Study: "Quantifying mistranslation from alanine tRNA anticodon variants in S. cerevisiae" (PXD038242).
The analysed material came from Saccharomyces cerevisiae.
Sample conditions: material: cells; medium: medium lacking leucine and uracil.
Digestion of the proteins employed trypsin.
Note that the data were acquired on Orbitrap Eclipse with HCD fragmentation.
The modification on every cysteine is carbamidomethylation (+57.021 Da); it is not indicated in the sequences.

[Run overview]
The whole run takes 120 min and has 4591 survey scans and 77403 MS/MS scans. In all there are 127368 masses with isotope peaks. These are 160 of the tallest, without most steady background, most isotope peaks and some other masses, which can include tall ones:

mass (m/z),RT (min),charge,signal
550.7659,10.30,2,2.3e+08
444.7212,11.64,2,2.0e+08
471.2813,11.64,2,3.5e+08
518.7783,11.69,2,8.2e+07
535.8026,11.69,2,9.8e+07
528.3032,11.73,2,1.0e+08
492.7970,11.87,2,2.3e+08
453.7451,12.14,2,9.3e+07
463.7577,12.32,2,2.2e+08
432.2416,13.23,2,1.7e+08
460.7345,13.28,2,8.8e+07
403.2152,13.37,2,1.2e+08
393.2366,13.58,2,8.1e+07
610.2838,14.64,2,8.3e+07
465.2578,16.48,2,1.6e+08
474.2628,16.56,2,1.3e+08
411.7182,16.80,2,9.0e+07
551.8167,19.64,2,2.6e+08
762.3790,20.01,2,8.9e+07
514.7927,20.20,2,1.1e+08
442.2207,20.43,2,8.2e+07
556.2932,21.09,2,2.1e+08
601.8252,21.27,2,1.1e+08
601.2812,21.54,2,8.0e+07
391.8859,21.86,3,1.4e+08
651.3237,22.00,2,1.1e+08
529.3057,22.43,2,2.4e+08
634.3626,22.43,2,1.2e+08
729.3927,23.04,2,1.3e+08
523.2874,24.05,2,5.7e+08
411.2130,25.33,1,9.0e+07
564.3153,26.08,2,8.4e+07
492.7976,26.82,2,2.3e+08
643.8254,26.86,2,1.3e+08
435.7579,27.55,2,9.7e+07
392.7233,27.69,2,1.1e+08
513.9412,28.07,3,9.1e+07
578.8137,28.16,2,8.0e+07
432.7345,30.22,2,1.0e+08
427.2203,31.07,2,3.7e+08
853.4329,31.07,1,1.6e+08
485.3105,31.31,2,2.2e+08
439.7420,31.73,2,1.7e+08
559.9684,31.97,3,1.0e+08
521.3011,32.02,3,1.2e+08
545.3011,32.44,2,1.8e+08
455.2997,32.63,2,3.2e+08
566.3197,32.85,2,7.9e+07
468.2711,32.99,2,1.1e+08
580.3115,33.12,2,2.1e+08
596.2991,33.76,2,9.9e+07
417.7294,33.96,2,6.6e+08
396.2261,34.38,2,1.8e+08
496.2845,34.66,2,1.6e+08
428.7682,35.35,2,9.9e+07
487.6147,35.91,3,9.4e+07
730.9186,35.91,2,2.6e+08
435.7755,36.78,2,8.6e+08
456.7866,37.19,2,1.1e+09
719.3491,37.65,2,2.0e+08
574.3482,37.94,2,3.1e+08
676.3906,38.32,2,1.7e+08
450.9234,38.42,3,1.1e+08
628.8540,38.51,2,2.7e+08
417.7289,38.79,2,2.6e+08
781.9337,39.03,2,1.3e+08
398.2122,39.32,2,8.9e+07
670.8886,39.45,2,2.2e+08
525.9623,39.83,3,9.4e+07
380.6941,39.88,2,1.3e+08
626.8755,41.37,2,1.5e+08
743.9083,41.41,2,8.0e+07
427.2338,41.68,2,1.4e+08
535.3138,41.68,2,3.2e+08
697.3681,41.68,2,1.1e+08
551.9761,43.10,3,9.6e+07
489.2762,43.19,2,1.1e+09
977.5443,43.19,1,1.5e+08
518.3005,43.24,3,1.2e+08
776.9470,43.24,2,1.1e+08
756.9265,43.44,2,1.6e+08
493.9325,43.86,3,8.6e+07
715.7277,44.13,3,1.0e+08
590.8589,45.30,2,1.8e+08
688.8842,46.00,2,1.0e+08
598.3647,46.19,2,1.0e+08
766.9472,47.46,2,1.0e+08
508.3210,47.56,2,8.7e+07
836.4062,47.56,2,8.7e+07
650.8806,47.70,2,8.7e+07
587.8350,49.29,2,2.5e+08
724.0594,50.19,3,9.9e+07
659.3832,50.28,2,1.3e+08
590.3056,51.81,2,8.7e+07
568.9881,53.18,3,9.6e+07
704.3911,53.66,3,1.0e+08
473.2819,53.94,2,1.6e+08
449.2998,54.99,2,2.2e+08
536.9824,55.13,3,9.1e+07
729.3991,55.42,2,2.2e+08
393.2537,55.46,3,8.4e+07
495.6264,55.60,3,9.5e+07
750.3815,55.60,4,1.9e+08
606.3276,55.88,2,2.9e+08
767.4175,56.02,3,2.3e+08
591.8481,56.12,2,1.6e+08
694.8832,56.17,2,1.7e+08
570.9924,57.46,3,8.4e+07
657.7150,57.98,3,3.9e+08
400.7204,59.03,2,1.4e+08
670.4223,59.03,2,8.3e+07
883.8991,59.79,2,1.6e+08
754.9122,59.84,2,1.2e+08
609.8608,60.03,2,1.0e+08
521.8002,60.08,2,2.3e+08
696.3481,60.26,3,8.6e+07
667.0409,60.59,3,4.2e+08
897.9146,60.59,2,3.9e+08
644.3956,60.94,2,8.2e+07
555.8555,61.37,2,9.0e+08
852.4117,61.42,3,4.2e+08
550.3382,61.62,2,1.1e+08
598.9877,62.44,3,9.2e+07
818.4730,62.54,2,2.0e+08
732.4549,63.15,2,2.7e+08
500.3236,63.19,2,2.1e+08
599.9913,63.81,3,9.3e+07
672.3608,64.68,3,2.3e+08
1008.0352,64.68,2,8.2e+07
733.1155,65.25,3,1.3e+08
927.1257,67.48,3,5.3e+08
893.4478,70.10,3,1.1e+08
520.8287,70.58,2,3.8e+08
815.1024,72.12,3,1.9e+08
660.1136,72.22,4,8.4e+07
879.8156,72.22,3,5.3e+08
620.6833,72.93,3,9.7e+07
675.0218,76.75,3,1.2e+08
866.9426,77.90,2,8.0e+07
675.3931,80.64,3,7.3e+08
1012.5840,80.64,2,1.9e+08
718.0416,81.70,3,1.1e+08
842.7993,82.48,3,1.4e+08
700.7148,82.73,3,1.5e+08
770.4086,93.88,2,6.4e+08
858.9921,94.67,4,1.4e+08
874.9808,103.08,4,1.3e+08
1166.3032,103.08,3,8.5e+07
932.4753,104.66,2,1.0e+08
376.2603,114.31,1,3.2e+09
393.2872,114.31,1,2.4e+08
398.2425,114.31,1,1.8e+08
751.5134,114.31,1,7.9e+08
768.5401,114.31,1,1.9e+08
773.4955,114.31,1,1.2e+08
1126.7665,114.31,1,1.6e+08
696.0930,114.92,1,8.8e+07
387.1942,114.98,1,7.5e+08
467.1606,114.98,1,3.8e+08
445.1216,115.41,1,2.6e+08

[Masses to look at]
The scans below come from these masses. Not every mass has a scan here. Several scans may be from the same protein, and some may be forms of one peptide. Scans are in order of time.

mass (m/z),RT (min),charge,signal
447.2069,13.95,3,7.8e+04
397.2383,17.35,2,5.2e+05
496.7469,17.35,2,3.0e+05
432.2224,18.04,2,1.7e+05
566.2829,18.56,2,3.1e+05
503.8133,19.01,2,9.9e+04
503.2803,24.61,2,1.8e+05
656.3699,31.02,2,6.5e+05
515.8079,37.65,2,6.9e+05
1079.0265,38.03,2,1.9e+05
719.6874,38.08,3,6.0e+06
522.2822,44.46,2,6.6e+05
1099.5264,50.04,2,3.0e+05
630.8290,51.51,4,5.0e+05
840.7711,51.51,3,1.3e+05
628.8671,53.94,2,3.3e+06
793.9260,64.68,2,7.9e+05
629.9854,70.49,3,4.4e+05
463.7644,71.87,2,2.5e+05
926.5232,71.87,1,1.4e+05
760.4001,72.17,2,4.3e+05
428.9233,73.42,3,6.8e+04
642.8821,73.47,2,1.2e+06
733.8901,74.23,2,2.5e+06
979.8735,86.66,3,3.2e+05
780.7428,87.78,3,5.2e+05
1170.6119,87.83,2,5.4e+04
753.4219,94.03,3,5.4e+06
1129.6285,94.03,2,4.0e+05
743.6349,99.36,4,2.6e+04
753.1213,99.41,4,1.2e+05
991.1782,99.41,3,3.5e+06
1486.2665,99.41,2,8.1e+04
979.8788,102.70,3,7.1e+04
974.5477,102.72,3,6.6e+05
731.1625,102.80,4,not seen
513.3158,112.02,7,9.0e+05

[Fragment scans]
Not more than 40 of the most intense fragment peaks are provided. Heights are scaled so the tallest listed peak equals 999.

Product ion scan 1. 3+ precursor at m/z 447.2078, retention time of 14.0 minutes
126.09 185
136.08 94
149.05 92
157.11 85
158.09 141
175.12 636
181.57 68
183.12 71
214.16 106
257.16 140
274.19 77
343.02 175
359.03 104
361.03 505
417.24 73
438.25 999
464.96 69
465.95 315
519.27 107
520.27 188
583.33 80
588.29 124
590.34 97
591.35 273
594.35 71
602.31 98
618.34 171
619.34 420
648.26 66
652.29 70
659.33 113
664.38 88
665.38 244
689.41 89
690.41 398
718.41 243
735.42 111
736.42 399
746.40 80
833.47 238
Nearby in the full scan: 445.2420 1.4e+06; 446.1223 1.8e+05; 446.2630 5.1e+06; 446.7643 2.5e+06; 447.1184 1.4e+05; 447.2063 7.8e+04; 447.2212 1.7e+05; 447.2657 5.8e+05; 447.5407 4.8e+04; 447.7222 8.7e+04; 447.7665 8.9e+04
Ranking:
1. GGNYDSYHK[Acetyl]TR: possible, 50%
Source protein: ABC transporter ATP-binding protein ARB1 (ARB1, P40024), if the peptide is right
Annotation:
126.09 → imm(K(ac)-17)
136.08 → imm(Y)
157.11 → y1-18
158.09 → y1-17
175.12 → y1
583.33 → y4
746.40 → y5

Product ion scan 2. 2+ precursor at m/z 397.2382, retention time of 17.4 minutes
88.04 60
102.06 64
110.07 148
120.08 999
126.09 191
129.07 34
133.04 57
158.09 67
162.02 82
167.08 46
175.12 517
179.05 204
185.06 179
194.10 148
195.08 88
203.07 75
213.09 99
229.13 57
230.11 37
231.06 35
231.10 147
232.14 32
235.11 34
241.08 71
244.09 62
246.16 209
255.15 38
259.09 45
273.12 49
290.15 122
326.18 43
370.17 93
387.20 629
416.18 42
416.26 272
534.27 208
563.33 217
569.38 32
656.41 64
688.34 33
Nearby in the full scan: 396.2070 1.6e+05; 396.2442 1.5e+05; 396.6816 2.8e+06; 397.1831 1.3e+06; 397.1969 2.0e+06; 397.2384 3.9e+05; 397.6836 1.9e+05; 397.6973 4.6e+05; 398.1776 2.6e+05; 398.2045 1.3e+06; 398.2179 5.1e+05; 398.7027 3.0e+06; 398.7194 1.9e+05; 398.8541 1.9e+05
Ranking:
1. HSILAPR: probable, 95%
Source protein: Protein JSN1 (JSN1, P47135)
Annotation:
110.07 → imm(H)
158.09 → y1-17
175.12 → y1
255.15 → y2-17
326.18 → y3-17
569.38 → y5
656.41 → y6

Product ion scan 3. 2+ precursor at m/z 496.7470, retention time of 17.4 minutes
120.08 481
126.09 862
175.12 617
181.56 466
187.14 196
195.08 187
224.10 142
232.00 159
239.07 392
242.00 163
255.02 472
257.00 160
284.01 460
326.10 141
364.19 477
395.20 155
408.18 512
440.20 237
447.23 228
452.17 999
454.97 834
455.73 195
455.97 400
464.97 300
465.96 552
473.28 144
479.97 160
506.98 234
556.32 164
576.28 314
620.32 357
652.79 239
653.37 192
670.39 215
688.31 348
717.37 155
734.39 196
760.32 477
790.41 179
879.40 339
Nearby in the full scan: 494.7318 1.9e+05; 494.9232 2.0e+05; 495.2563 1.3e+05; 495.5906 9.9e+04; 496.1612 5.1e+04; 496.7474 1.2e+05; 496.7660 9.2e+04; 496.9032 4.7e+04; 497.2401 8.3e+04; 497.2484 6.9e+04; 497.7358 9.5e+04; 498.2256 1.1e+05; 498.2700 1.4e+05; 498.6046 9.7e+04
Ranking:
1. MATLSEGQR: possible, 60%
Source protein: ABC transporter ATP-binding protein ARB1 (ARB1, P40024), if the peptide is right
Annotation:
175.12 → y1
576.28 → y5
790.41 → y7

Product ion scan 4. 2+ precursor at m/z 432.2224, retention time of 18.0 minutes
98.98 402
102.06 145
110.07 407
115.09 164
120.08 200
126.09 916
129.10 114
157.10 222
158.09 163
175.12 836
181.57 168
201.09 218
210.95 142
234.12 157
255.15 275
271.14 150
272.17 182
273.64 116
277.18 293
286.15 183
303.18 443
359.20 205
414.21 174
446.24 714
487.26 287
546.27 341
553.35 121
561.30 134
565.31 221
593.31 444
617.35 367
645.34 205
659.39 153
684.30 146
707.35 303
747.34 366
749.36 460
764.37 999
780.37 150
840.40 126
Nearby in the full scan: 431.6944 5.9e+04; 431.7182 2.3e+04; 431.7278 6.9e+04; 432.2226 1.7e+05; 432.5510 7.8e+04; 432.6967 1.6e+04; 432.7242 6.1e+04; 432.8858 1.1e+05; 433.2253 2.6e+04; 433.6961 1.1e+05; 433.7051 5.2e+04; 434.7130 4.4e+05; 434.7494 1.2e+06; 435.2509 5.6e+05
Ranking:
1. VGNFSSPR: confident, 99%
Source protein: Thiosulfate sulfurtransferase TUM1 (TUM1, Q08686)
Annotation:
120.08 → imm(F)
129.10 → a2
157.10 → b2
158.09 → y1-17
175.12 → y1
255.15 → y2-17
271.14 → b3
272.17 → y2
359.20 → y3
446.24 → y4
593.31 → y5
707.35 → y6
747.34 → y7-17
764.37 → y7

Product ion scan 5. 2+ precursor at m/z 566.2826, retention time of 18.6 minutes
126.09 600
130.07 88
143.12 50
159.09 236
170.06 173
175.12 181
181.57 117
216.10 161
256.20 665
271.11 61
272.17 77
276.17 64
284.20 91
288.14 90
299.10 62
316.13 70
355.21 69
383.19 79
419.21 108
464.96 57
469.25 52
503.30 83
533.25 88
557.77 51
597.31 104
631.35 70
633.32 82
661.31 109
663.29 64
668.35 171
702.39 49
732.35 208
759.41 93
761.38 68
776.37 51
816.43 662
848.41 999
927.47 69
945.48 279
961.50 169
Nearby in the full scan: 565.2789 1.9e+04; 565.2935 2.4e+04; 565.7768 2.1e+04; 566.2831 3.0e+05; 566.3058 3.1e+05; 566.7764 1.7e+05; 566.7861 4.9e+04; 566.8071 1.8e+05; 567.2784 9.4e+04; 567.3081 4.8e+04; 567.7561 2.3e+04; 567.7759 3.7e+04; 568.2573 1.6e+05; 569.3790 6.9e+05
Ranking:
1. WEGGAQTVQR: confident, 99%
Source protein: Large ribosomal subunit protein uL2m (RML2, P32611)
Annotation:
159.09 → imm(W)
175.12 → y1
288.14 → a2
316.13 → b2
503.30 → y4
557.77 → precursor-17^2+
631.35 → y5
702.39 → y6
759.41 → y7
816.43 → y8
927.47 → y9-18
945.48 → y9

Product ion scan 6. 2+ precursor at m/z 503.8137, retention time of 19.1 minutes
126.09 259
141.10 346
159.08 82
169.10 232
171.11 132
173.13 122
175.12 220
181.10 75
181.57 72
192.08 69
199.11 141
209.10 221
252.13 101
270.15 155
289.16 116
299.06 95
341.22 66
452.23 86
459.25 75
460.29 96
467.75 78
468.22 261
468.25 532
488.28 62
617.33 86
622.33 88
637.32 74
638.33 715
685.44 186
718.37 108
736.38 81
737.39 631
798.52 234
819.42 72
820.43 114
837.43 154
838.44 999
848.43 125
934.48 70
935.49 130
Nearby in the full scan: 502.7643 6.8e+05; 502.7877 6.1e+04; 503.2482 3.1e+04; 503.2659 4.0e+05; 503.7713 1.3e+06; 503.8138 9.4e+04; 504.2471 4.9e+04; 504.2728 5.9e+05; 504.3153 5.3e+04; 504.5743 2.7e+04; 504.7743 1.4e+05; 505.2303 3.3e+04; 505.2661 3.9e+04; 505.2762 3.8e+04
Ranking:
1. AHIIK[Acetyl]QVR: probable, 90%
Source protein: Protein JSN1 (JSN1, P47135)
Annotation:
126.09 → imm(K(ac)-17)
175.12 → y1
209.10 → b2
685.44 → y5
798.52 → y6
Likely co-fragmented peptide: DATTEVVDR, 2+, precursor 503.25. Ions: y4 488.28, y5 617.33, y6 718.37, y7 819.42

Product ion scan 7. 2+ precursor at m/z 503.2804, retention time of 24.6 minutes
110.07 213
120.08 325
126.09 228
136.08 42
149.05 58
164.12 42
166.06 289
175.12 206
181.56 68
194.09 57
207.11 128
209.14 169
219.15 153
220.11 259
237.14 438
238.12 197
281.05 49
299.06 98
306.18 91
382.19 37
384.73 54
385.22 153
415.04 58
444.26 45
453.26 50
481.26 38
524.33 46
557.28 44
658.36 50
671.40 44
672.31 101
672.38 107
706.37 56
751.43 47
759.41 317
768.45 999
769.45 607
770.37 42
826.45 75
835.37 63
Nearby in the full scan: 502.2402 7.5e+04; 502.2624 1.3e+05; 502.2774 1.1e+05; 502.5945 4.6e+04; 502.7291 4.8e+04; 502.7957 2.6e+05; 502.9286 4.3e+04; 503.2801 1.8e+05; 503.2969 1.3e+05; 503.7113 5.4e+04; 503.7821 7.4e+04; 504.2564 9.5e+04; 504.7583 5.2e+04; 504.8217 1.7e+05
Ranking:
1. FVTNQQLR: probable, 90%
Source protein: Zinc finger protein FZF1 (FZF1, P32805)
Annotation:
120.08 → imm(F)
175.12 → y1
219.15 → a2
658.36 → y5
759.41 → y6

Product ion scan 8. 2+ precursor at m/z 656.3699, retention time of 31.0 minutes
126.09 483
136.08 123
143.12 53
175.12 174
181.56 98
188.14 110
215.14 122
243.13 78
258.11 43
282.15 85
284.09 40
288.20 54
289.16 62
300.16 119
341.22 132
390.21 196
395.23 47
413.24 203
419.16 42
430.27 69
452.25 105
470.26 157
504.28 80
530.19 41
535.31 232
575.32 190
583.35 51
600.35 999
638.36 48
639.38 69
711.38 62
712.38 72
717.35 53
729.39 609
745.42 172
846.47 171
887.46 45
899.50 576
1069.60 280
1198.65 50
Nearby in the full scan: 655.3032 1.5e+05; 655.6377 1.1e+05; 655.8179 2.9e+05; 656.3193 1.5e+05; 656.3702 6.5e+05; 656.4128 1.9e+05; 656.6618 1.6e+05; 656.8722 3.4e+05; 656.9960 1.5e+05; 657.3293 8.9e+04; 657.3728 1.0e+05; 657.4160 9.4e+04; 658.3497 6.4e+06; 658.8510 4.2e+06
Ranking:
1. LEK[Acetyl]K[Acetyl]EPITNR: probable, 90%
Source protein: Ubiquitin ligase-binding protein BUL1 (BUL1, P48524)
Annotation:
126.09 → imm(K(ac)-17)
143.12 → imm(K(ac))
175.12 → y1
215.14 → a2
243.13 → b2
282.15 → EK[Acetyl]-18 internal
289.16 → y2
300.16 → EK[Acetyl] internal
341.22 → K[Acetyl]K[Acetyl] internal
390.21 → y3
395.23 → b3-18
413.24 → b3
452.25 → EK[Acetyl]K[Acetyl]-18 internal
470.26 → EK[Acetyl]K[Acetyl] internal
535.31 → y8^2+
583.35 → b4
600.35 → y5
711.38 → y6-18
712.38 → b5
729.39 → y6
899.50 → y7
1069.60 → y8
1198.65 → y9

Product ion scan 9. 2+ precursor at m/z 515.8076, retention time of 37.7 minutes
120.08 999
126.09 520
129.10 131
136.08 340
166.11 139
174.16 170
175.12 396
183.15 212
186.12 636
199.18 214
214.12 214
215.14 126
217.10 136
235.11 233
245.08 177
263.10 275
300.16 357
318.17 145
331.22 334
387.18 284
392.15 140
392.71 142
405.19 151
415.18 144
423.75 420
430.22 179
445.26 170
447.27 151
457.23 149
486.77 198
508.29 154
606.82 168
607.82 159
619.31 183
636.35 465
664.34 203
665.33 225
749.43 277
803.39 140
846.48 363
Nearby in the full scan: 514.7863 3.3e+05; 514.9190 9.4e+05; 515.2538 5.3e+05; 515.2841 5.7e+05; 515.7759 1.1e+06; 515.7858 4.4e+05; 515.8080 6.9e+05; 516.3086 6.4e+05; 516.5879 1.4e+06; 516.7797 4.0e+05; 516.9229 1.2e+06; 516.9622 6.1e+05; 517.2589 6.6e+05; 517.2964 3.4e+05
Ranking:
1. IAPLQYK[Acetyl]R: probable, 90%
Source protein: Ubiquitin ligase-binding protein BUL1 (BUL1, P48524)
Annotation:
126.09 → imm(K(ac)-17)
136.08 → imm(Y)
175.12 → y1
423.75 → y6^2+
508.29 → y3
636.35 → y4
749.43 → y5
846.48 → y6

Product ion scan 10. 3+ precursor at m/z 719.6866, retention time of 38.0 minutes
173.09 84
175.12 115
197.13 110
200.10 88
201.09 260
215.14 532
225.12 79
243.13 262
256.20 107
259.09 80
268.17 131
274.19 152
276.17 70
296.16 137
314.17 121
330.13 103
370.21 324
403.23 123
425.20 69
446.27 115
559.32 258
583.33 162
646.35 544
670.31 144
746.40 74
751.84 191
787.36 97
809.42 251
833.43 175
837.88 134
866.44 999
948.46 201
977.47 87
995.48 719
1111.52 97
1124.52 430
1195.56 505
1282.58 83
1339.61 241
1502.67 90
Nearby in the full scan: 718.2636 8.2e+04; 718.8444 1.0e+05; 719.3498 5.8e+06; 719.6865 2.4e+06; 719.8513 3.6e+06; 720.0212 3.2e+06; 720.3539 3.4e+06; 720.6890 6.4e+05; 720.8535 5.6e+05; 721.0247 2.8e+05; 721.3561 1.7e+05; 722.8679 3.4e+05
Ranking:
1. AQK[Acetyl]LTAYGGNYDSYHK[Acetyl]TR: probable, 90%
Source protein: ABC transporter ATP-binding protein ARB1 (ARB1, P40024)
Annotation:
175.12 → y1
200.10 → b2
276.17 → y2
370.21 → b3
446.27 → y3
583.33 → y4
670.31 → y11^2+
746.40 → y5
751.84 → y12^2+
787.36 → y13^2+
833.43 → y6
837.88 → y14^2+
948.46 → y7
1111.52 → y8
1282.58 → y10
1339.61 → y11
1502.67 → y12

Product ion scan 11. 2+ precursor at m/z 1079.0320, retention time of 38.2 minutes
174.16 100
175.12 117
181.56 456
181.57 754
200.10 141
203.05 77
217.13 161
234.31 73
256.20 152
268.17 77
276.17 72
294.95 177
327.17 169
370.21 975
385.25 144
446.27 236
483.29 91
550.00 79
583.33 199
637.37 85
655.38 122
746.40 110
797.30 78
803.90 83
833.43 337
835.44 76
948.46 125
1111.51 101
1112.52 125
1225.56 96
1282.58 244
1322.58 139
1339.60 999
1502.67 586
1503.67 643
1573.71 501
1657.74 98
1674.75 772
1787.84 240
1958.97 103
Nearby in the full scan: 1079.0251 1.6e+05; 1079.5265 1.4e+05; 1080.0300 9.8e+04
Same neutral mass as scan 10, at another charge and at about the same time. Shared peaks include that scan's y4, y5, y6, y7, y8, y10, y11 and y12.
Ranking:
1. AQK[Acetyl]LTAYGGNYDSYHK[Acetyl]TR: probable, 90%
Source protein: ABC transporter ATP-binding protein ARB1 (ARB1, P40024)
Annotation:
175.12 → y1
200.10 → b2
276.17 → y2
370.21 → b3
385.25 → K[Acetyl]LT internal
446.27 → y3
483.29 → b4
583.33 → y4
637.37 → b6-18
655.38 → b6
746.40 → y5
833.43 → y6
948.46 → y7
1111.51 → y8
1112.52 → y8 iso1
1225.56 → y9
1282.58 → y10
1322.58 → y11-17
1339.60 → y11
1502.67 → y12
1503.67 → y12 iso1
1573.71 → y13
1657.74 → y14-17
1674.75 → y14
1787.84 → y15

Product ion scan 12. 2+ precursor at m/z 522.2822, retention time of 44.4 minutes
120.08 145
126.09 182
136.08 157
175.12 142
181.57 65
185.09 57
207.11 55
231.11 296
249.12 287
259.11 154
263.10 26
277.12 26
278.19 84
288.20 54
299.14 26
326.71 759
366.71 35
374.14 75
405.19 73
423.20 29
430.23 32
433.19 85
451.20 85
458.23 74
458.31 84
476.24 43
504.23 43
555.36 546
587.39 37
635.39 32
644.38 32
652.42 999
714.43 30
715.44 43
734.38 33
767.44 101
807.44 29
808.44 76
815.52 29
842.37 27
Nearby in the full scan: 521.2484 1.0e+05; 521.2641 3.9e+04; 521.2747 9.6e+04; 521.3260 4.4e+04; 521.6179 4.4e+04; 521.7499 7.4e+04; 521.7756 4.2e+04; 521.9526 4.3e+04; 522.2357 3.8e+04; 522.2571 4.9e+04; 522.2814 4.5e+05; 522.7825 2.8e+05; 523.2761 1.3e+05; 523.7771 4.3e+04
Ranking:
1. EFDPPK[Acetyl]LR: confident, 98%
Source protein: Protein JSN1 (JSN1, P47135)
Annotation:
120.08 → imm(F)
126.09 → imm(K(ac)-17)
175.12 → y1
249.12 → a2
259.11 → b2-18
263.10 → FD internal
277.12 → b2
278.19 → y4^2+
288.20 → y2
326.71 → y5^2+
374.14 → b3-18
458.31 → y3
555.36 → y4
635.39 → y5-17
652.42 → y5
767.44 → y6

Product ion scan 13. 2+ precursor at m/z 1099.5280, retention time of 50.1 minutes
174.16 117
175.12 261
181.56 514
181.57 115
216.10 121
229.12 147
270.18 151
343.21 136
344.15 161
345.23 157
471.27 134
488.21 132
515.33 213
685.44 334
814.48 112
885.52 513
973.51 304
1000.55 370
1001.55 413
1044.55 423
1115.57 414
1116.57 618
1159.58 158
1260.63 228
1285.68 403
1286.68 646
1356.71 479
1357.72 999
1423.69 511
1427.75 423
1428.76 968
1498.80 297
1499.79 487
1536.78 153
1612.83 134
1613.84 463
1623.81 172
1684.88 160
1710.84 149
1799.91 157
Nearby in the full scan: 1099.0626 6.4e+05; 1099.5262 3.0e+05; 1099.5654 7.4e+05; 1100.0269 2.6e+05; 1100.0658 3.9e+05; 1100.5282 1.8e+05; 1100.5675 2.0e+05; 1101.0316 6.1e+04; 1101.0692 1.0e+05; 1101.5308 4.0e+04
Ranking:
1. SQSNASSIYTDAPLYEQPAR: confident, 99%
Source protein: Protein JSN1 (JSN1, P47135)
Annotation:
175.12 → y1
216.10 → b2
343.21 → y3
471.27 → y4
488.21 → b5
973.51 → y8
1044.55 → y9
1159.58 → y10
1260.63 → y11
1423.69 → y12
1536.78 → y13
1623.81 → y14
1710.84 → y15

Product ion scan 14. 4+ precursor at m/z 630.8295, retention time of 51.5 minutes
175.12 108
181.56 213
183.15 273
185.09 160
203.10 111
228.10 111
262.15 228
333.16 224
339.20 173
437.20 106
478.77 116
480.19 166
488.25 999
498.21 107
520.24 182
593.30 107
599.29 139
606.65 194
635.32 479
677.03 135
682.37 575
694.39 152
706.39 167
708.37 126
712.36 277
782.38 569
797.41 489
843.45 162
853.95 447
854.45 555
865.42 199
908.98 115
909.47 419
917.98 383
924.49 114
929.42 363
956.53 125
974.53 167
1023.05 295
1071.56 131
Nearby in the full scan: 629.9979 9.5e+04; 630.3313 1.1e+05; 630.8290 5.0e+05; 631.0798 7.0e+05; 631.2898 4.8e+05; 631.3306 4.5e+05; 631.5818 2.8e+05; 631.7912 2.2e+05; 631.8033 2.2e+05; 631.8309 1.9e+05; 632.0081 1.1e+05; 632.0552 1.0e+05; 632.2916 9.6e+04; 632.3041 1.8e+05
Ranking:
1. GSTTEPIQLK[Acetyl]NTHDLHLRPGTY: confident, 99%
Source protein: Transposon Ty1-MR1 Gag polyprotein (TY1A-MR1, Q04215) (or a close relative)
Annotation:
185.09 → TT-18 internal
203.10 → TT internal
228.10 → b3-18
339.20 → PIQ internal
437.20 → y4
478.77 → y8^2+
593.30 → y5
682.37 → y17^3+
706.39 → y6
712.36 → y12^2+
797.41 → y13^2+
843.45 → y7
853.95 → y14^2+
854.45 → y14^2+ iso1
908.98 → y15-18^2+
909.47 → b9-18
917.98 → y15^2+
956.53 → y8
974.53 → y16^2+
1023.05 → y17^2+
1071.56 → y9

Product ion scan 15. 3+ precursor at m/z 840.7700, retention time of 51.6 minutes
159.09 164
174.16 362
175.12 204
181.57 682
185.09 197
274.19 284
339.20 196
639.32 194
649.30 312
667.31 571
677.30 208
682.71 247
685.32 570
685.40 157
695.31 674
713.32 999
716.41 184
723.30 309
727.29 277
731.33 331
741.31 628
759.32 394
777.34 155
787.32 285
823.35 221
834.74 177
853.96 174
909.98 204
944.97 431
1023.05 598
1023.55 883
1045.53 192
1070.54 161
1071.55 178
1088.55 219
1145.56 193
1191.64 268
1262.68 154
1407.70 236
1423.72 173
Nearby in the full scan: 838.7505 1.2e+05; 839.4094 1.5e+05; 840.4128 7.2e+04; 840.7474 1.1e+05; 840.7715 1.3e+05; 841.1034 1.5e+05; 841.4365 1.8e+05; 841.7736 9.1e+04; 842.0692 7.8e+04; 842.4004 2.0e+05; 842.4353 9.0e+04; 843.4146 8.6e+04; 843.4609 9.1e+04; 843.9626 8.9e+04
Same neutral mass as scan 14, in a different charge state and at about the same time. Recurring here: that scan's y9, y14^2+ and y17^2+.
Ranking:
1. GSTTEPIQLK[Acetyl]NTHDLHLRPGTY: possible, 60%
Source protein: Transposon Ty1-MR1 Gag polyprotein (TY1A-MR1, Q04215) (or a close relative), if the peptide is right
Annotation:
853.96 → y14^2+
1023.05 → y17^2+
1023.55 → y17^2+ iso1
1071.55 → y9
1423.72 → y12

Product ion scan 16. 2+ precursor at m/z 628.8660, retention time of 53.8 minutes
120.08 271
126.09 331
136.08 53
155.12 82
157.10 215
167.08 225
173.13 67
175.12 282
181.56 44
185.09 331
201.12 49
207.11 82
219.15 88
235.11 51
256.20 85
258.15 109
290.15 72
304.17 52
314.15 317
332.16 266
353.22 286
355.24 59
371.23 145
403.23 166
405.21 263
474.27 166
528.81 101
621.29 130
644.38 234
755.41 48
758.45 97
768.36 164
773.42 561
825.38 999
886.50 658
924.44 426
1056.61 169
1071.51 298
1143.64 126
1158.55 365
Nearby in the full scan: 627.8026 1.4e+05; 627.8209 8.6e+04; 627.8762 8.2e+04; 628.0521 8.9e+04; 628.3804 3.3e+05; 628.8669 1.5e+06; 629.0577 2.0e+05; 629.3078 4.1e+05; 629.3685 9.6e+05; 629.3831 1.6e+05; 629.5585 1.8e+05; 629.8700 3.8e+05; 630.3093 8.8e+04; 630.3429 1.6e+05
Ranking:
1. LSK[Acetyl]LEK[Acetyl]ALDR: probable, 90%
Source protein: Signal recognition particle subunit SRP68 (SRP68, P38687)
Annotation:
126.09 → imm(K(ac)-17)
173.13 → a2
175.12 → y1
201.12 → b2
290.15 → y2
353.22 → b3-18
355.24 → K[Acetyl]AL internal
371.23 → b3
403.23 → y3
474.27 → y4
528.81 → y8^2+
644.38 → y5
755.41 → y6-18
773.42 → y6
886.50 → y7
1056.61 → y8
1143.64 → y9

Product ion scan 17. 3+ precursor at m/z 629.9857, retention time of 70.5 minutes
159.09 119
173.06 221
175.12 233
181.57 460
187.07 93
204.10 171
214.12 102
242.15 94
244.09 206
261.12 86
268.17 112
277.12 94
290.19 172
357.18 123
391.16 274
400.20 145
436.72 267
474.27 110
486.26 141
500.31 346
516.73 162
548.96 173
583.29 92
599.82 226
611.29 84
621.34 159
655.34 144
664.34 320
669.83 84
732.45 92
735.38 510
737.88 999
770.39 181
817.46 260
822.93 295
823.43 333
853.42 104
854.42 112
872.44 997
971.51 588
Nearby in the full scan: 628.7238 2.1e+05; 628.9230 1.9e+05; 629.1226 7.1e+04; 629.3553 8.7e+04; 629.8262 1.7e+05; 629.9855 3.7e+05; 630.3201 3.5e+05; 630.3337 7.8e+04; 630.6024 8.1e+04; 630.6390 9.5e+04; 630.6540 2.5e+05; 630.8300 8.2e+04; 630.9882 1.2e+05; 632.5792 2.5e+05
Ranking:
1. DGAK[Acetyl]FENIVHNFK[Acetyl]ER: probable, 90%
Source protein: A1 cistron-splicing factor AAR2 (AAR2, P32357)
Annotation:
173.06 → b2
175.12 → y1
242.15 → AK[Acetyl] internal
244.09 → b3
277.12 → FE internal
357.18 → ENI internal
391.16 → FEN internal
436.72 → y6^2+
474.27 → y3
486.26 → y7^2+
548.96 → y12^3+
599.82 → y9^2+
621.34 → y4
655.34 → y10-18^2+
664.34 → y10^2+
735.38 → y5
737.88 → y11^2+
822.93 → y12^2+
823.43 → y12^2+ iso1
872.44 → y6
971.51 → y7

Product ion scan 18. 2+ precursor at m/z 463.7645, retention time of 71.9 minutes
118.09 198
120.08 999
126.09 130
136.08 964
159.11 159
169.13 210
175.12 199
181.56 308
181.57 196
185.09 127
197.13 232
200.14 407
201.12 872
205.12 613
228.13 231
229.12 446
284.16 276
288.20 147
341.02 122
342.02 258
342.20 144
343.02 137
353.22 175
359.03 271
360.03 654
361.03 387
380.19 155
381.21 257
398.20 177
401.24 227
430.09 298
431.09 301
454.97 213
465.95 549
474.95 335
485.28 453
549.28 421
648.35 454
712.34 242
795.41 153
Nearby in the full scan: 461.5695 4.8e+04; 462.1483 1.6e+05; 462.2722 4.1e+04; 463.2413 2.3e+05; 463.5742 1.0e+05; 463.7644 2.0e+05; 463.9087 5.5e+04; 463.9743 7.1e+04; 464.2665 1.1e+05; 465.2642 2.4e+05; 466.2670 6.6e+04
Ranking:
1. DILPSPVSV: confident, 99%
Source protein: Lipid phosphate phosphatase 1 (LPP1, Q04396)
Annotation:
118.09 → y1
201.12 → a2
205.12 → y2
229.12 → b2
342.20 → b3
401.24 → y4

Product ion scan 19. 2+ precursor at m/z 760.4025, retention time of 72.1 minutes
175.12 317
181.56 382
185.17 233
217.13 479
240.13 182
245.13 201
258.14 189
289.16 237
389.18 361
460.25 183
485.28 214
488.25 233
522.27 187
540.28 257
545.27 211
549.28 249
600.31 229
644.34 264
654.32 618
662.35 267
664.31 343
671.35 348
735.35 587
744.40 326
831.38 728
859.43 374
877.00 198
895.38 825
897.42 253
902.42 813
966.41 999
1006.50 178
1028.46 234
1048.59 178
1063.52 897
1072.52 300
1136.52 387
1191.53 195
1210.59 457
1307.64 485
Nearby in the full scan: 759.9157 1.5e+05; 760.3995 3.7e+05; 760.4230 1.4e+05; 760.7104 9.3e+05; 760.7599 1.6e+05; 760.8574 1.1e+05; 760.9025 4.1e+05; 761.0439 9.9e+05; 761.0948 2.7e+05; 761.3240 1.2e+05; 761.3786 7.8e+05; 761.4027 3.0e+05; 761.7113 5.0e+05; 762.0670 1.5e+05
Ranking:
1. VIPFGFDANVVGER: confident, 99%
Source protein: Ubiquitin ligase-binding protein BUL1 (BUL1, P48524)
Annotation:
175.12 → y1
185.17 → a2
460.25 → y4
654.32 → y12^2+
744.40 → y7
859.43 → y8
1006.50 → y9
1063.52 → y10
1210.59 → y11
1307.64 → y12

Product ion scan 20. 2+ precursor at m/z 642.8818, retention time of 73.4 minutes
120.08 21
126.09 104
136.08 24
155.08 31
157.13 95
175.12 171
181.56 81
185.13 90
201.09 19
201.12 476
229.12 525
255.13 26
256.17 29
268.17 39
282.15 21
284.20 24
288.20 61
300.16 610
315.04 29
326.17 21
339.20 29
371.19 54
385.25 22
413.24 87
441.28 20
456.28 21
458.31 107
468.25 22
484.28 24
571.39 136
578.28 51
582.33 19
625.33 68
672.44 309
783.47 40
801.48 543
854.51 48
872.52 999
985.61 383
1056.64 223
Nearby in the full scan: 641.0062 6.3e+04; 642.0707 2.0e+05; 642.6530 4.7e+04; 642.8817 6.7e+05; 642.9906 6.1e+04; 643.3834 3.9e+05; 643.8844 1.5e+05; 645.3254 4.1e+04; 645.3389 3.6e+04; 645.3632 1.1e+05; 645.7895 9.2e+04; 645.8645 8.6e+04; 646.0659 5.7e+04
Ranking:
1. DLALAETLK[Acetyl]LR: confident, 99%
Source protein: Signal recognition particle subunit SRP68 (SRP68, P38687)
Annotation:
126.09 → imm(K(ac)-17)
157.13 → LA-28 internal
175.12 → y1
185.13 → LA internal
201.09 → AE internal
201.12 → a2
229.12 → b2
256.17 → ALA internal
282.15 → b3-18
284.20 → LK[Acetyl] internal
288.20 → y2
300.16 → b3
385.25 → a4
413.24 → b4
441.28 → y3-17
456.28 → a5
458.31 → y3
484.28 → b5
571.39 → y4
672.44 → y5
783.47 → y6-18
801.48 → y6
854.51 → y7-18
872.52 → y7
985.61 → y8
1056.64 → y9

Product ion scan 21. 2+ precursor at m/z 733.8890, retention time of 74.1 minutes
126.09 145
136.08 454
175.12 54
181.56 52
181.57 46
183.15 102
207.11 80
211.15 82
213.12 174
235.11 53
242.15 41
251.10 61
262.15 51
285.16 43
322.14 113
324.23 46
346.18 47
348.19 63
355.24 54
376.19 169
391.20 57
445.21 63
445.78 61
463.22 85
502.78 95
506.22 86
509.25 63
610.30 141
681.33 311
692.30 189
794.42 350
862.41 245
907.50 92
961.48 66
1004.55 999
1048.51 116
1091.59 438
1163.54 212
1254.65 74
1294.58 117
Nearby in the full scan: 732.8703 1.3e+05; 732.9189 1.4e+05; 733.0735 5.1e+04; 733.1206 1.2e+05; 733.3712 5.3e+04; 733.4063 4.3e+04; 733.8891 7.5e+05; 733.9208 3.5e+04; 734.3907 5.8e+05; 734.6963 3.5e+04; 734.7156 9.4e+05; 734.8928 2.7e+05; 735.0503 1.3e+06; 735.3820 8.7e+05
Ranking:
1. [Acetyl]-VAYSPIIATYGNR: confident, 99%
Source protein: Signal recognition particle subunit SRP68 (SRP68, P38687)
Annotation:
136.08 → imm(Y)
175.12 → y1
183.15 → PI-28 internal
207.11 → AY-28 internal
211.15 → PI internal
213.12 → b2
235.11 → AY internal
251.10 → YS internal
322.14 → AYS internal
324.23 → PII internal
346.18 → y3
348.19 → a3
376.19 → b3
445.21 → b4-18
463.22 → b4
502.78 → y9^2+
509.25 → y4
610.30 → y5
681.33 → y6
794.42 → y7
907.50 → y8
1004.55 → y9
1091.59 → y10
1254.65 → y11

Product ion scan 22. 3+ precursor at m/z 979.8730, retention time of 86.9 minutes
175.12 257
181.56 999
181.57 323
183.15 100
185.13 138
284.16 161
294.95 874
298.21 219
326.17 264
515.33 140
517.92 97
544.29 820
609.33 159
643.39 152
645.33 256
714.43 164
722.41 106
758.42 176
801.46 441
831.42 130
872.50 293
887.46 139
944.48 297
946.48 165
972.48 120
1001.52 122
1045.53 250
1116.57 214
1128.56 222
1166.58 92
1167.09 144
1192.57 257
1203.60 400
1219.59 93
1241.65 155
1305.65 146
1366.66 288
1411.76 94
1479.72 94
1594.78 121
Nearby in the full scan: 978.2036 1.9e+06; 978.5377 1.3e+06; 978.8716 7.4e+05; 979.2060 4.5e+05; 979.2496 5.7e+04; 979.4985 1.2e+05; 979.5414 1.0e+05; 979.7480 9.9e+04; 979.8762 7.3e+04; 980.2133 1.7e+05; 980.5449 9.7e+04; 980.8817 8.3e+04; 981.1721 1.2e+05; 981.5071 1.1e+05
Ranking:
1. IALVGPNGVGK[Acetyl]STLLK[Acetyl]IM[Oxidation]TGELTPQSGR: possible, 40%
Source protein: ABC transporter ATP-binding protein ARB1 (ARB1, P40024), if the peptide is right
Annotation:
175.12 → y1
185.13 → b2
298.21 → b3
544.29 → y5
645.33 → y6
758.42 → y7
887.46 → y8
944.48 → y9
1045.53 → y10
1128.56 → y11-64
1192.57 → y11
1241.65 → y12-64
1305.65 → y12
1411.76 → y13-64

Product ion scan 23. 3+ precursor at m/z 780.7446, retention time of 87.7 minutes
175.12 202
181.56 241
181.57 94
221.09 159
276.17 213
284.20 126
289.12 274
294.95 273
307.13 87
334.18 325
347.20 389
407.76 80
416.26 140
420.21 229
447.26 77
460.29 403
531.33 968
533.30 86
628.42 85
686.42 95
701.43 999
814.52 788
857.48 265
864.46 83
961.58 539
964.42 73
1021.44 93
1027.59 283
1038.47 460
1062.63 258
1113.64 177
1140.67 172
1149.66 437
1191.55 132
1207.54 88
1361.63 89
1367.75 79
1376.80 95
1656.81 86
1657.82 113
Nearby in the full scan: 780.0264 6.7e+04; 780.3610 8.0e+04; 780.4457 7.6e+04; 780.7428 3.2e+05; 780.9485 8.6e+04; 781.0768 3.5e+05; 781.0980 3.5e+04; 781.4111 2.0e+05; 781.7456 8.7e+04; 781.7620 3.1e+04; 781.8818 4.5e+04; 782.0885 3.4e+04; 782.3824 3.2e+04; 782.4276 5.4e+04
Ranking:
1. YGLLGENGCGK[Acetyl]STFLK[Acetyl]ALATR: probable, 90%
Source protein: ABC transporter ATP-binding protein ARB1 (ARB1, P40024)
Annotation:
175.12 → y1
221.09 → b2
276.17 → y2
284.20 → LK[Acetyl] internal
334.18 → b3
347.20 → y3
407.76 → y7^2+
447.26 → b4
460.29 → y4
531.33 → y5
701.43 → y6
814.52 → y7
961.58 → y8
964.42 → b9
1021.44 → b10
1062.63 → y9
1149.66 → y10
1191.55 → b11
1361.63 → b13-18
1376.80 → y12

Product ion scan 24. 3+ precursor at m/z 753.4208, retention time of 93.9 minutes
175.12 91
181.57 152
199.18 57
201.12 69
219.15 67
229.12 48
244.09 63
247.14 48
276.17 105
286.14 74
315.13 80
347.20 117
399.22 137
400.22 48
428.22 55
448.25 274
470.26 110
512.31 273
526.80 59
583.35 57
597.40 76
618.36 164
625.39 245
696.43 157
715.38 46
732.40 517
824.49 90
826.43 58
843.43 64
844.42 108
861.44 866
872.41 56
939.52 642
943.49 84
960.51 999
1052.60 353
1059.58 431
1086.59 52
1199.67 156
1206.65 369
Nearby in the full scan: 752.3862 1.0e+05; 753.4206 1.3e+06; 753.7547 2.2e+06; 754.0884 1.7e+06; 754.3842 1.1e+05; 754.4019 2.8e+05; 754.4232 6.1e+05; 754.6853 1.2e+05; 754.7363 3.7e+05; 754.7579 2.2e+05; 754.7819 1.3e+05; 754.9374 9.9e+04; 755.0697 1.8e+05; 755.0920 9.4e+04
Ranking:
1. LLDK[Acetyl]IAQDIFVVENK[Acetyl]TATR: possible, 60%
Source protein: ABC transporter ATP-binding protein ARB1 (ARB1, P40024), if the peptide is right
Annotation:
175.12 → y1
199.18 → a2
201.12 → LD-28 internal
219.15 → FV-28 internal
229.12 → LD internal
244.09 → QD internal
247.14 → FV internal
276.17 → y2
286.14 → DK[Acetyl] internal
315.13 → AQD internal
347.20 → y3
399.22 → LDK[Acetyl] internal
428.22 → IAQD internal
448.25 → y4
470.26 → b8^2+
512.31 → b4
526.80 → b9^2+
597.40 → a5
618.36 → y5
625.39 → b5
696.43 → b6
715.38 → y6-17
732.40 → y6
824.49 → b7
843.43 → y7-18
844.42 → y7-17
861.44 → y7
939.52 → b8
943.49 → y8-17
960.51 → y8
1052.60 → b9
1059.58 → y9
1199.67 → b10
1206.65 → y10

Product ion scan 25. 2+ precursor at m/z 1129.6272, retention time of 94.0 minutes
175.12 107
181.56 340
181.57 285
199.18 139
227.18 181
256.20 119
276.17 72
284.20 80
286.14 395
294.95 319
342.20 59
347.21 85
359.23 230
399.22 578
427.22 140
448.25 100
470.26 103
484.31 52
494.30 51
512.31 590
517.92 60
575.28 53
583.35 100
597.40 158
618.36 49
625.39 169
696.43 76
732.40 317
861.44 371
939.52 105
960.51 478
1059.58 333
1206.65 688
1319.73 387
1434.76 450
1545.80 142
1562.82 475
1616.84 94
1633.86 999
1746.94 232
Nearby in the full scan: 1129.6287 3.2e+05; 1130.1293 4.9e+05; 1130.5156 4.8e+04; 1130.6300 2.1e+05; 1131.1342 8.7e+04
Ranking:
1. LLDK[Acetyl]IAQDIFVVENK[Acetyl]TATR: probable, 90%
Source protein: ABC transporter ATP-binding protein ARB1 (ARB1, P40024)
Annotation:
175.12 → y1
199.18 → a2
227.18 → b2
256.20 → K[Acetyl]I-28 internal
276.17 → y2
284.20 → K[Acetyl]I internal
286.14 → DK[Acetyl] internal
342.20 → b3
347.21 → y3
399.22 → LDK[Acetyl] internal
448.25 → y4
470.26 → DK[Acetyl]IA internal
484.31 → a4
494.30 → b4-18
512.31 → b4
597.40 → a5
618.36 → y5
625.39 → b5
696.43 → b6
732.40 → y6
861.44 → y7
939.52 → b8
960.51 → y8
1059.58 → y9
1206.65 → y10
1319.73 → y11
1434.76 → y12
1545.80 → y13-17
1562.82 → y13
1616.84 → y14-17
1633.86 → y14
1746.94 → y15

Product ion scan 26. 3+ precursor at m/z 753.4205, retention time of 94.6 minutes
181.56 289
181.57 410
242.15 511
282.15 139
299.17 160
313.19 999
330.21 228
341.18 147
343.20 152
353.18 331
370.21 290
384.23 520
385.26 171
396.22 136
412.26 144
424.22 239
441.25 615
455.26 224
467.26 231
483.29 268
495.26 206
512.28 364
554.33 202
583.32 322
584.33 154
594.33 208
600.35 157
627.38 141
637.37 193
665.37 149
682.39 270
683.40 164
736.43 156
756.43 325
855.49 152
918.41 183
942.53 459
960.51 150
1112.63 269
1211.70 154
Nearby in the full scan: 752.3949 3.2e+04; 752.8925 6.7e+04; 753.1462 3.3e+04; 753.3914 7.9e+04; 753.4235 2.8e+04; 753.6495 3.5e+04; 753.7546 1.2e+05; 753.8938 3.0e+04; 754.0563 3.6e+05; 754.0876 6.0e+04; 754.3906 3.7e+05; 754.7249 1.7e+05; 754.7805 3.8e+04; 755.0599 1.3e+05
Ranking: none found

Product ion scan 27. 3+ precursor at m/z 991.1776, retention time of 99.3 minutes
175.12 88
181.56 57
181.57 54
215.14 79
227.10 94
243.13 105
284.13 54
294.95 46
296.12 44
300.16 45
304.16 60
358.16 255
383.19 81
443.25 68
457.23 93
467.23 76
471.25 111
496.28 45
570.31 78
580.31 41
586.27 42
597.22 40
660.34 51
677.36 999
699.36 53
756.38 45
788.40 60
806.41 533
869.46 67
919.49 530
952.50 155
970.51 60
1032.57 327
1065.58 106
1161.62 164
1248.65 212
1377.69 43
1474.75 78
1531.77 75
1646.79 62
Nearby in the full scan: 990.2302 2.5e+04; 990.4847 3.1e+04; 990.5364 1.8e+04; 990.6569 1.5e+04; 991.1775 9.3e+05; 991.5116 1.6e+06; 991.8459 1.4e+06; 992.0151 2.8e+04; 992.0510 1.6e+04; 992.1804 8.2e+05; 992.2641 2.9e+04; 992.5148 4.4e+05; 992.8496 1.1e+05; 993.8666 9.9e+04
Ranking:
1. IEDLVEK[Acetyl]TILEDGPESELLEPLYER: confident, 99%
Source protein: ABC transporter ATP-binding protein ARB1 (ARB1, P40024)
Annotation:
175.12 → y1
215.14 → a2
227.10 → PE internal
243.13 → b2
284.13 → GPE internal
300.16 → EK[Acetyl] internal
304.16 → y2
358.16 → b3
443.25 → a4
457.23 → EDLV internal
467.23 → y3
471.25 → b4
570.31 → b5
580.31 → y4
660.34 → y5-17
677.36 → y5
699.36 → b6
788.40 → y6-18
806.41 → y6
869.46 → b7
919.49 → y7
952.50 → b8-18
970.51 → b8
1032.57 → y8
1065.58 → b9-18
1161.62 → y9
1248.65 → y10
1377.69 → y11
1474.75 → y12
1531.77 → y13
1646.79 → y14

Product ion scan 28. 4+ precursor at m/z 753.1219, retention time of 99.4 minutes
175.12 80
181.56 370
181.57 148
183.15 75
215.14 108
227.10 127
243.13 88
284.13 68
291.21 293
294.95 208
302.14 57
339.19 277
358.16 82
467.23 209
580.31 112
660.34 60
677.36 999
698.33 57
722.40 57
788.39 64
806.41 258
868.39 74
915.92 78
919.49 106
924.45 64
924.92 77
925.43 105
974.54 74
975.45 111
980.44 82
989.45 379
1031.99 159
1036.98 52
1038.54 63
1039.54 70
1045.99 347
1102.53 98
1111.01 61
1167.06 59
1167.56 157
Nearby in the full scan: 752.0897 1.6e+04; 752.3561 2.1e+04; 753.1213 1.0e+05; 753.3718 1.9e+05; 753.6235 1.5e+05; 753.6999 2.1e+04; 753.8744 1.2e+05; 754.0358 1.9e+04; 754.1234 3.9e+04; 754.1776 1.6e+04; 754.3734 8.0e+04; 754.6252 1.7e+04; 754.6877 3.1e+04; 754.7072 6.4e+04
Compared with scan 27, this peptide measures about 37.95 Da heavier. Shared peaks include scan 27's b2, b3, y1, y3, y4, y5, y6 and y7.
Ranking:
1. IEDLVEKT[Phospho]ILEDGPESELLEPLYER: possible, 50%
2. IEDLVEKTILEDGPES[Phospho]ELLEPLYER: unlikely, 30%
Positional isomers that this scan does not fully resolve.
Source protein: ABC transporter ATP-binding protein ARB1 (ARB1, P40024), if the peptide is right
Annotation (first sequence):
175.12 → y1
215.14 → a2
227.10 → PE internal
243.13 → b2
284.13 → GPE internal
339.19 → y5^2+
358.16 → b3
467.23 → y3
580.31 → y4
660.34 → y5-17
677.36 → y5
788.39 → y6-18
806.41 → y6
915.92 → b16-18^2+
919.49 → y7
924.92 → b16^2+
925.43 → b16^2+ iso1
980.44 → b17-18^2+
989.45 → b17^2+
1036.98 → b18-18^2+
1045.99 → b18^2+
1102.53 → b19^2+
1167.06 → b20^2+
1167.56 → b20^2+ iso1

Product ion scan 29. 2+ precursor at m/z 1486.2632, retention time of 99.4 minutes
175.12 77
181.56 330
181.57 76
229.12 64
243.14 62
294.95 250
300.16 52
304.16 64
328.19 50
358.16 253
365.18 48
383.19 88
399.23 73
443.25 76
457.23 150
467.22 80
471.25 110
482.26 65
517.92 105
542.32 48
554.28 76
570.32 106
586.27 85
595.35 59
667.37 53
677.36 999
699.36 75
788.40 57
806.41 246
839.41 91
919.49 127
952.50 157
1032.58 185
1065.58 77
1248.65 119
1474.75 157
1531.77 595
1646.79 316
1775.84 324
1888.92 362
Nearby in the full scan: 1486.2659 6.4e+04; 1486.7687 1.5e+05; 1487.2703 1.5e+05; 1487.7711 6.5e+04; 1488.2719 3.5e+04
Same neutral mass as scan 27, at another charge and at about the same time. Shared peaks include scan 27's y5, y6, y7, y8, y10, y12, y13 and y14.
Ranking:
1. IEDLVEK[Acetyl]TILEDGPESELLEPLYER: confident, 99%
Source protein: ABC transporter ATP-binding protein ARB1 (ARB1, P40024)
Annotation:
175.12 → y1
229.12 → DL internal
243.14 → b2
300.16 → EK[Acetyl] internal
304.16 → y2
328.19 → DLV internal
358.16 → b3
399.23 → VEK[Acetyl] internal
443.25 → a4
457.23 → EDLV internal
467.22 → y3
471.25 → b4
542.32 → a5
570.32 → b5
677.36 → y5
699.36 → b6
788.40 → y6-18
806.41 → y6
919.49 → y7
952.50 → b8-18
1032.58 → y8
1065.58 → b9-18
1248.65 → y10
1474.75 → y12
1531.77 → y13
1646.79 → y14
1775.84 → y15
1888.92 → y16

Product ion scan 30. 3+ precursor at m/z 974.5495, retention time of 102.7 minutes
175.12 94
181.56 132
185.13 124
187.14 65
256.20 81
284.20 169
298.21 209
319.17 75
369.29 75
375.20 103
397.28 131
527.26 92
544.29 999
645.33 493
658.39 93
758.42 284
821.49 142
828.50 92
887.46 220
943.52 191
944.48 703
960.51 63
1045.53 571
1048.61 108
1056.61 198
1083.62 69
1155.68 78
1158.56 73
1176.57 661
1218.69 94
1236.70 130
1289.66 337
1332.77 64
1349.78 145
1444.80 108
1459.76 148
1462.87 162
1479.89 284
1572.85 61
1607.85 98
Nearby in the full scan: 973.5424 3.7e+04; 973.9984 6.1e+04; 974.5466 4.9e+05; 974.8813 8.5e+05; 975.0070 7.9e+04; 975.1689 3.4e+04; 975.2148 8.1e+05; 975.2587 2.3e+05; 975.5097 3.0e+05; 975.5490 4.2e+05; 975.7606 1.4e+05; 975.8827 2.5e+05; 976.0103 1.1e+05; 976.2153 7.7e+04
Ranking:
1. IALVGPNGVGK[Acetyl]STLLK[Acetyl]IMTGELTPQSGR: probable, 90%
Source protein: ABC transporter ATP-binding protein ARB1 (ARB1, P40024)
Annotation:
175.12 → y1
185.13 → b2
256.20 → LK[Acetyl]-28 internal
284.20 → LK[Acetyl] internal
298.21 → b3
319.17 → y3
369.29 → a4
397.28 → b4
527.26 → y5-17
544.29 → y5
645.33 → y6
758.42 → y7
821.49 → b9
887.46 → y8
944.48 → y9
1045.53 → y10
1048.61 → b11
1158.56 → y11-18
1176.57 → y11
1218.69 → b13-18
1236.70 → b13
1289.66 → y12
1349.78 → b14
1459.76 → y13
1462.87 → b15
1572.85 → y14

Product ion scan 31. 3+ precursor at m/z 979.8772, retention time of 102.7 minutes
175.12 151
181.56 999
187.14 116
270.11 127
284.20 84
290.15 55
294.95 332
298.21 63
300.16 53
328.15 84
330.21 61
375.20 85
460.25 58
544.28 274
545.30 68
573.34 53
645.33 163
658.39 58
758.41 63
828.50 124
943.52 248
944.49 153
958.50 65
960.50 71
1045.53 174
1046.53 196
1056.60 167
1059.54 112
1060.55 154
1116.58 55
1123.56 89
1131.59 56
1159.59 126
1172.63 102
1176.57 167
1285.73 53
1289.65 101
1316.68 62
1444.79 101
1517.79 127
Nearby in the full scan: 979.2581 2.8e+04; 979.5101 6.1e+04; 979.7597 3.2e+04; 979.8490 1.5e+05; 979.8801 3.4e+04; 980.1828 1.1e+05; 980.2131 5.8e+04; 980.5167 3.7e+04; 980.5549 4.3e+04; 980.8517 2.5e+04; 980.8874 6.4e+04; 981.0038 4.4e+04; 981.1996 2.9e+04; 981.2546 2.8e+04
Ranking:
1. IALVGP[Oxidation]NGVGK[Acetyl]STLLK[Acetyl]IMTGELTPQSGR: unlikely, 35%
2. IALVGPNGVGK[Acetyl]STLLK[Acetyl]IM[Oxidation]TGELTPQSGR: unlikely, 5%
Positional isomers that this scan does not fully resolve.
Source protein: ABC transporter ATP-binding protein ARB1 (ARB1, P40024), if the peptide is right
Annotation (first sequence):
175.12 → y1
284.20 → ALV internal
298.21 → b3
300.16 → GEL internal
544.28 → y5
645.33 → y6
758.41 → y7
944.49 → y9
1045.53 → y10
1046.53 → y10 iso1
1176.57 → y11
1289.65 → y12

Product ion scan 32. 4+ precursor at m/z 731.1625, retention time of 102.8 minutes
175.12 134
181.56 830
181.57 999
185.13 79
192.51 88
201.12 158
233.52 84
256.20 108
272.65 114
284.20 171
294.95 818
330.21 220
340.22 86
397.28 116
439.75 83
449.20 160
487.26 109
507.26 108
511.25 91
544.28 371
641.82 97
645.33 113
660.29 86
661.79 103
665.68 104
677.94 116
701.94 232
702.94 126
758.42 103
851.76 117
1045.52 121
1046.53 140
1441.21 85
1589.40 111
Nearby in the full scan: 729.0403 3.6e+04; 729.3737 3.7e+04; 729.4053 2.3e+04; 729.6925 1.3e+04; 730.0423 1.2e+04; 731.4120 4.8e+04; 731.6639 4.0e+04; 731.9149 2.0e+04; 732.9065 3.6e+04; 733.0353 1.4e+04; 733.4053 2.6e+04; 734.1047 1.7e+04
Ranking:
1. IALVGPNGVGK[Acetyl]STLLK[Acetyl]IMTGELTPQSGR: unlikely, 30%
Source protein: ABC transporter ATP-binding protein ARB1 (ARB1, P40024), if the peptide is right
Annotation:
175.12 → y1
185.13 → b2
272.65 → y5^2+
397.28 → b4
487.26 → y13^3+
544.28 → y5
645.33 → y6
758.42 → y7
1045.52 → y10
1046.53 → y10 iso1

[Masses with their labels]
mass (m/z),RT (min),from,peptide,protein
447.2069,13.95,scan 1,GGNYDSYHK[Acetyl]TR (uncertain),"ARB1, if the peptide is right"
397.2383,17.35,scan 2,HSILAPR,JSN1
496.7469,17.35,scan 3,MATLSEGQR (uncertain),"ARB1, if the peptide is right"
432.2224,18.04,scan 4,VGNFSSPR,TUM1
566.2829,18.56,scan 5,WEGGAQTVQR,RML2
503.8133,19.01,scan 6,AHIIK[Acetyl]QVR,JSN1
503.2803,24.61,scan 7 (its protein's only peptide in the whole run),FVTNQQLR,FZF1 (rests on one peptide)
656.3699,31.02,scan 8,LEK[Acetyl]K[Acetyl]EPITNR,BUL1
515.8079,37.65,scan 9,IAPLQYK[Acetyl]R,BUL1
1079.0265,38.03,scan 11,AQK[Acetyl]LTAYGGNYDSYHK[Acetyl]TR,ARB1
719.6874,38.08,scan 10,AQK[Acetyl]LTAYGGNYDSYHK[Acetyl]TR,ARB1
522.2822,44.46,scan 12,EFDPPK[Acetyl]LR,JSN1
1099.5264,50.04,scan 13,SQSNASSIYTDAPLYEQPAR,JSN1
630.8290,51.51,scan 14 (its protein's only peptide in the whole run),GSTTEPIQLK[Acetyl]NTHDLHLRPGTY,TY1A-MR1 (or a close relative) (rests on one peptide)
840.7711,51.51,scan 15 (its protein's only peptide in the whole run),GSTTEPIQLK[Acetyl]NTHDLHLRPGTY (uncertain),"TY1A-MR1 (or a close relative), if the peptide is right (rests on one peptide)"
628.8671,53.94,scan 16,LSK[Acetyl]LEK[Acetyl]ALDR,SRP68
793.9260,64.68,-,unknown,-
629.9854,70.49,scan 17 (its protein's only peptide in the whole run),DGAK[Acetyl]FENIVHNFK[Acetyl]ER,AAR2 (rests on one peptide)
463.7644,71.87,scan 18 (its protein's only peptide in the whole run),DILPSPVSV,LPP1 (rests on one peptide)
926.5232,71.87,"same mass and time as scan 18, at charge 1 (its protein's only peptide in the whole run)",DILPSPVSV,LPP1 (rests on one peptide)
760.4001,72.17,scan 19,VIPFGFDANVVGER,BUL1
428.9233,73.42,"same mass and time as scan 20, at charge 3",DLALAETLK[Acetyl]LR,SRP68
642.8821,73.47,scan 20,DLALAETLK[Acetyl]LR,SRP68
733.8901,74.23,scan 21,[Acetyl]-VAYSPIIATYGNR,SRP68
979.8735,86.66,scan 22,IALVGPNGVGK[Acetyl]STLLK[Acetyl]IM[Oxidation]TGELTPQSGR (only a guess),"ARB1, if the peptide is right"
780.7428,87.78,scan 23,YGLLGENGCGK[Acetyl]STFLK[Acetyl]ALATR,ARB1
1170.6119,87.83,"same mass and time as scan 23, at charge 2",YGLLGENGCGK[Acetyl]STFLK[Acetyl]ALATR,ARB1
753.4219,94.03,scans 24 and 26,LLDK[Acetyl]IAQDIFVVENK[Acetyl]TATR (uncertain),"ARB1, if the peptide is right"
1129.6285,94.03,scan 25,LLDK[Acetyl]IAQDIFVVENK[Acetyl]TATR,ARB1
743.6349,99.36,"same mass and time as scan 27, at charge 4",IEDLVEK[Acetyl]TILEDGPESELLEPLYER,ARB1
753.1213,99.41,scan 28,IEDLVEKT[Phospho]ILEDGPESELLEPLYER (uncertain),"ARB1, if the peptide is right"
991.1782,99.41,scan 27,IEDLVEK[Acetyl]TILEDGPESELLEPLYER,ARB1
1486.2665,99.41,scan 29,IEDLVEK[Acetyl]TILEDGPESELLEPLYER,ARB1
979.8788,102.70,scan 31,IALVGP[Oxidation]NGVGK[Acetyl]STLLK[Acetyl]IMTGELTPQSGR (only a guess),"ARB1, if the peptide is right"
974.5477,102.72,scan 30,IALVGPNGVGK[Acetyl]STLLK[Acetyl]IMTGELTPQSGR,ARB1
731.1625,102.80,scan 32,IALVGPNGVGK[Acetyl]STLLK[Acetyl]IMTGELTPQSGR (only a guess),"ARB1, if the peptide is right"
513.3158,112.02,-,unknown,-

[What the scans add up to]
- Scans 2, 6, 12 and 13: 4 peptides of Protein JSN1 (JSN1, P47135). These scans cover residues 273-292, 588-595, 795-801 and 883-890 of its 1091 residues.
- Scans 8, 9 and 19: 3 peptides of Ubiquitin ligase-binding protein BUL1 (BUL1, P48524). These scans cover residues 483-496, 523-532 and 912-919 of its 976 residues.
- Scans 10, 11, 23, 25, 27, 29 and 30: 5 peptides of ABC transporter ATP-binding protein ARB1 (ARB1, P40024). These scans cover residues 110-130, 169-193, 298-315, 424-451 and 574-592 of its 610 residues. Scans 1, 3, 22, 24, 28, 31 and 32 may belong here too.
- Scans 16, 20 and 21: 3 peptides of Signal recognition particle subunit SRP68 (SRP68, P38687). These scans cover residues 2-14, 85-95 and 296-305 of its 599 residues.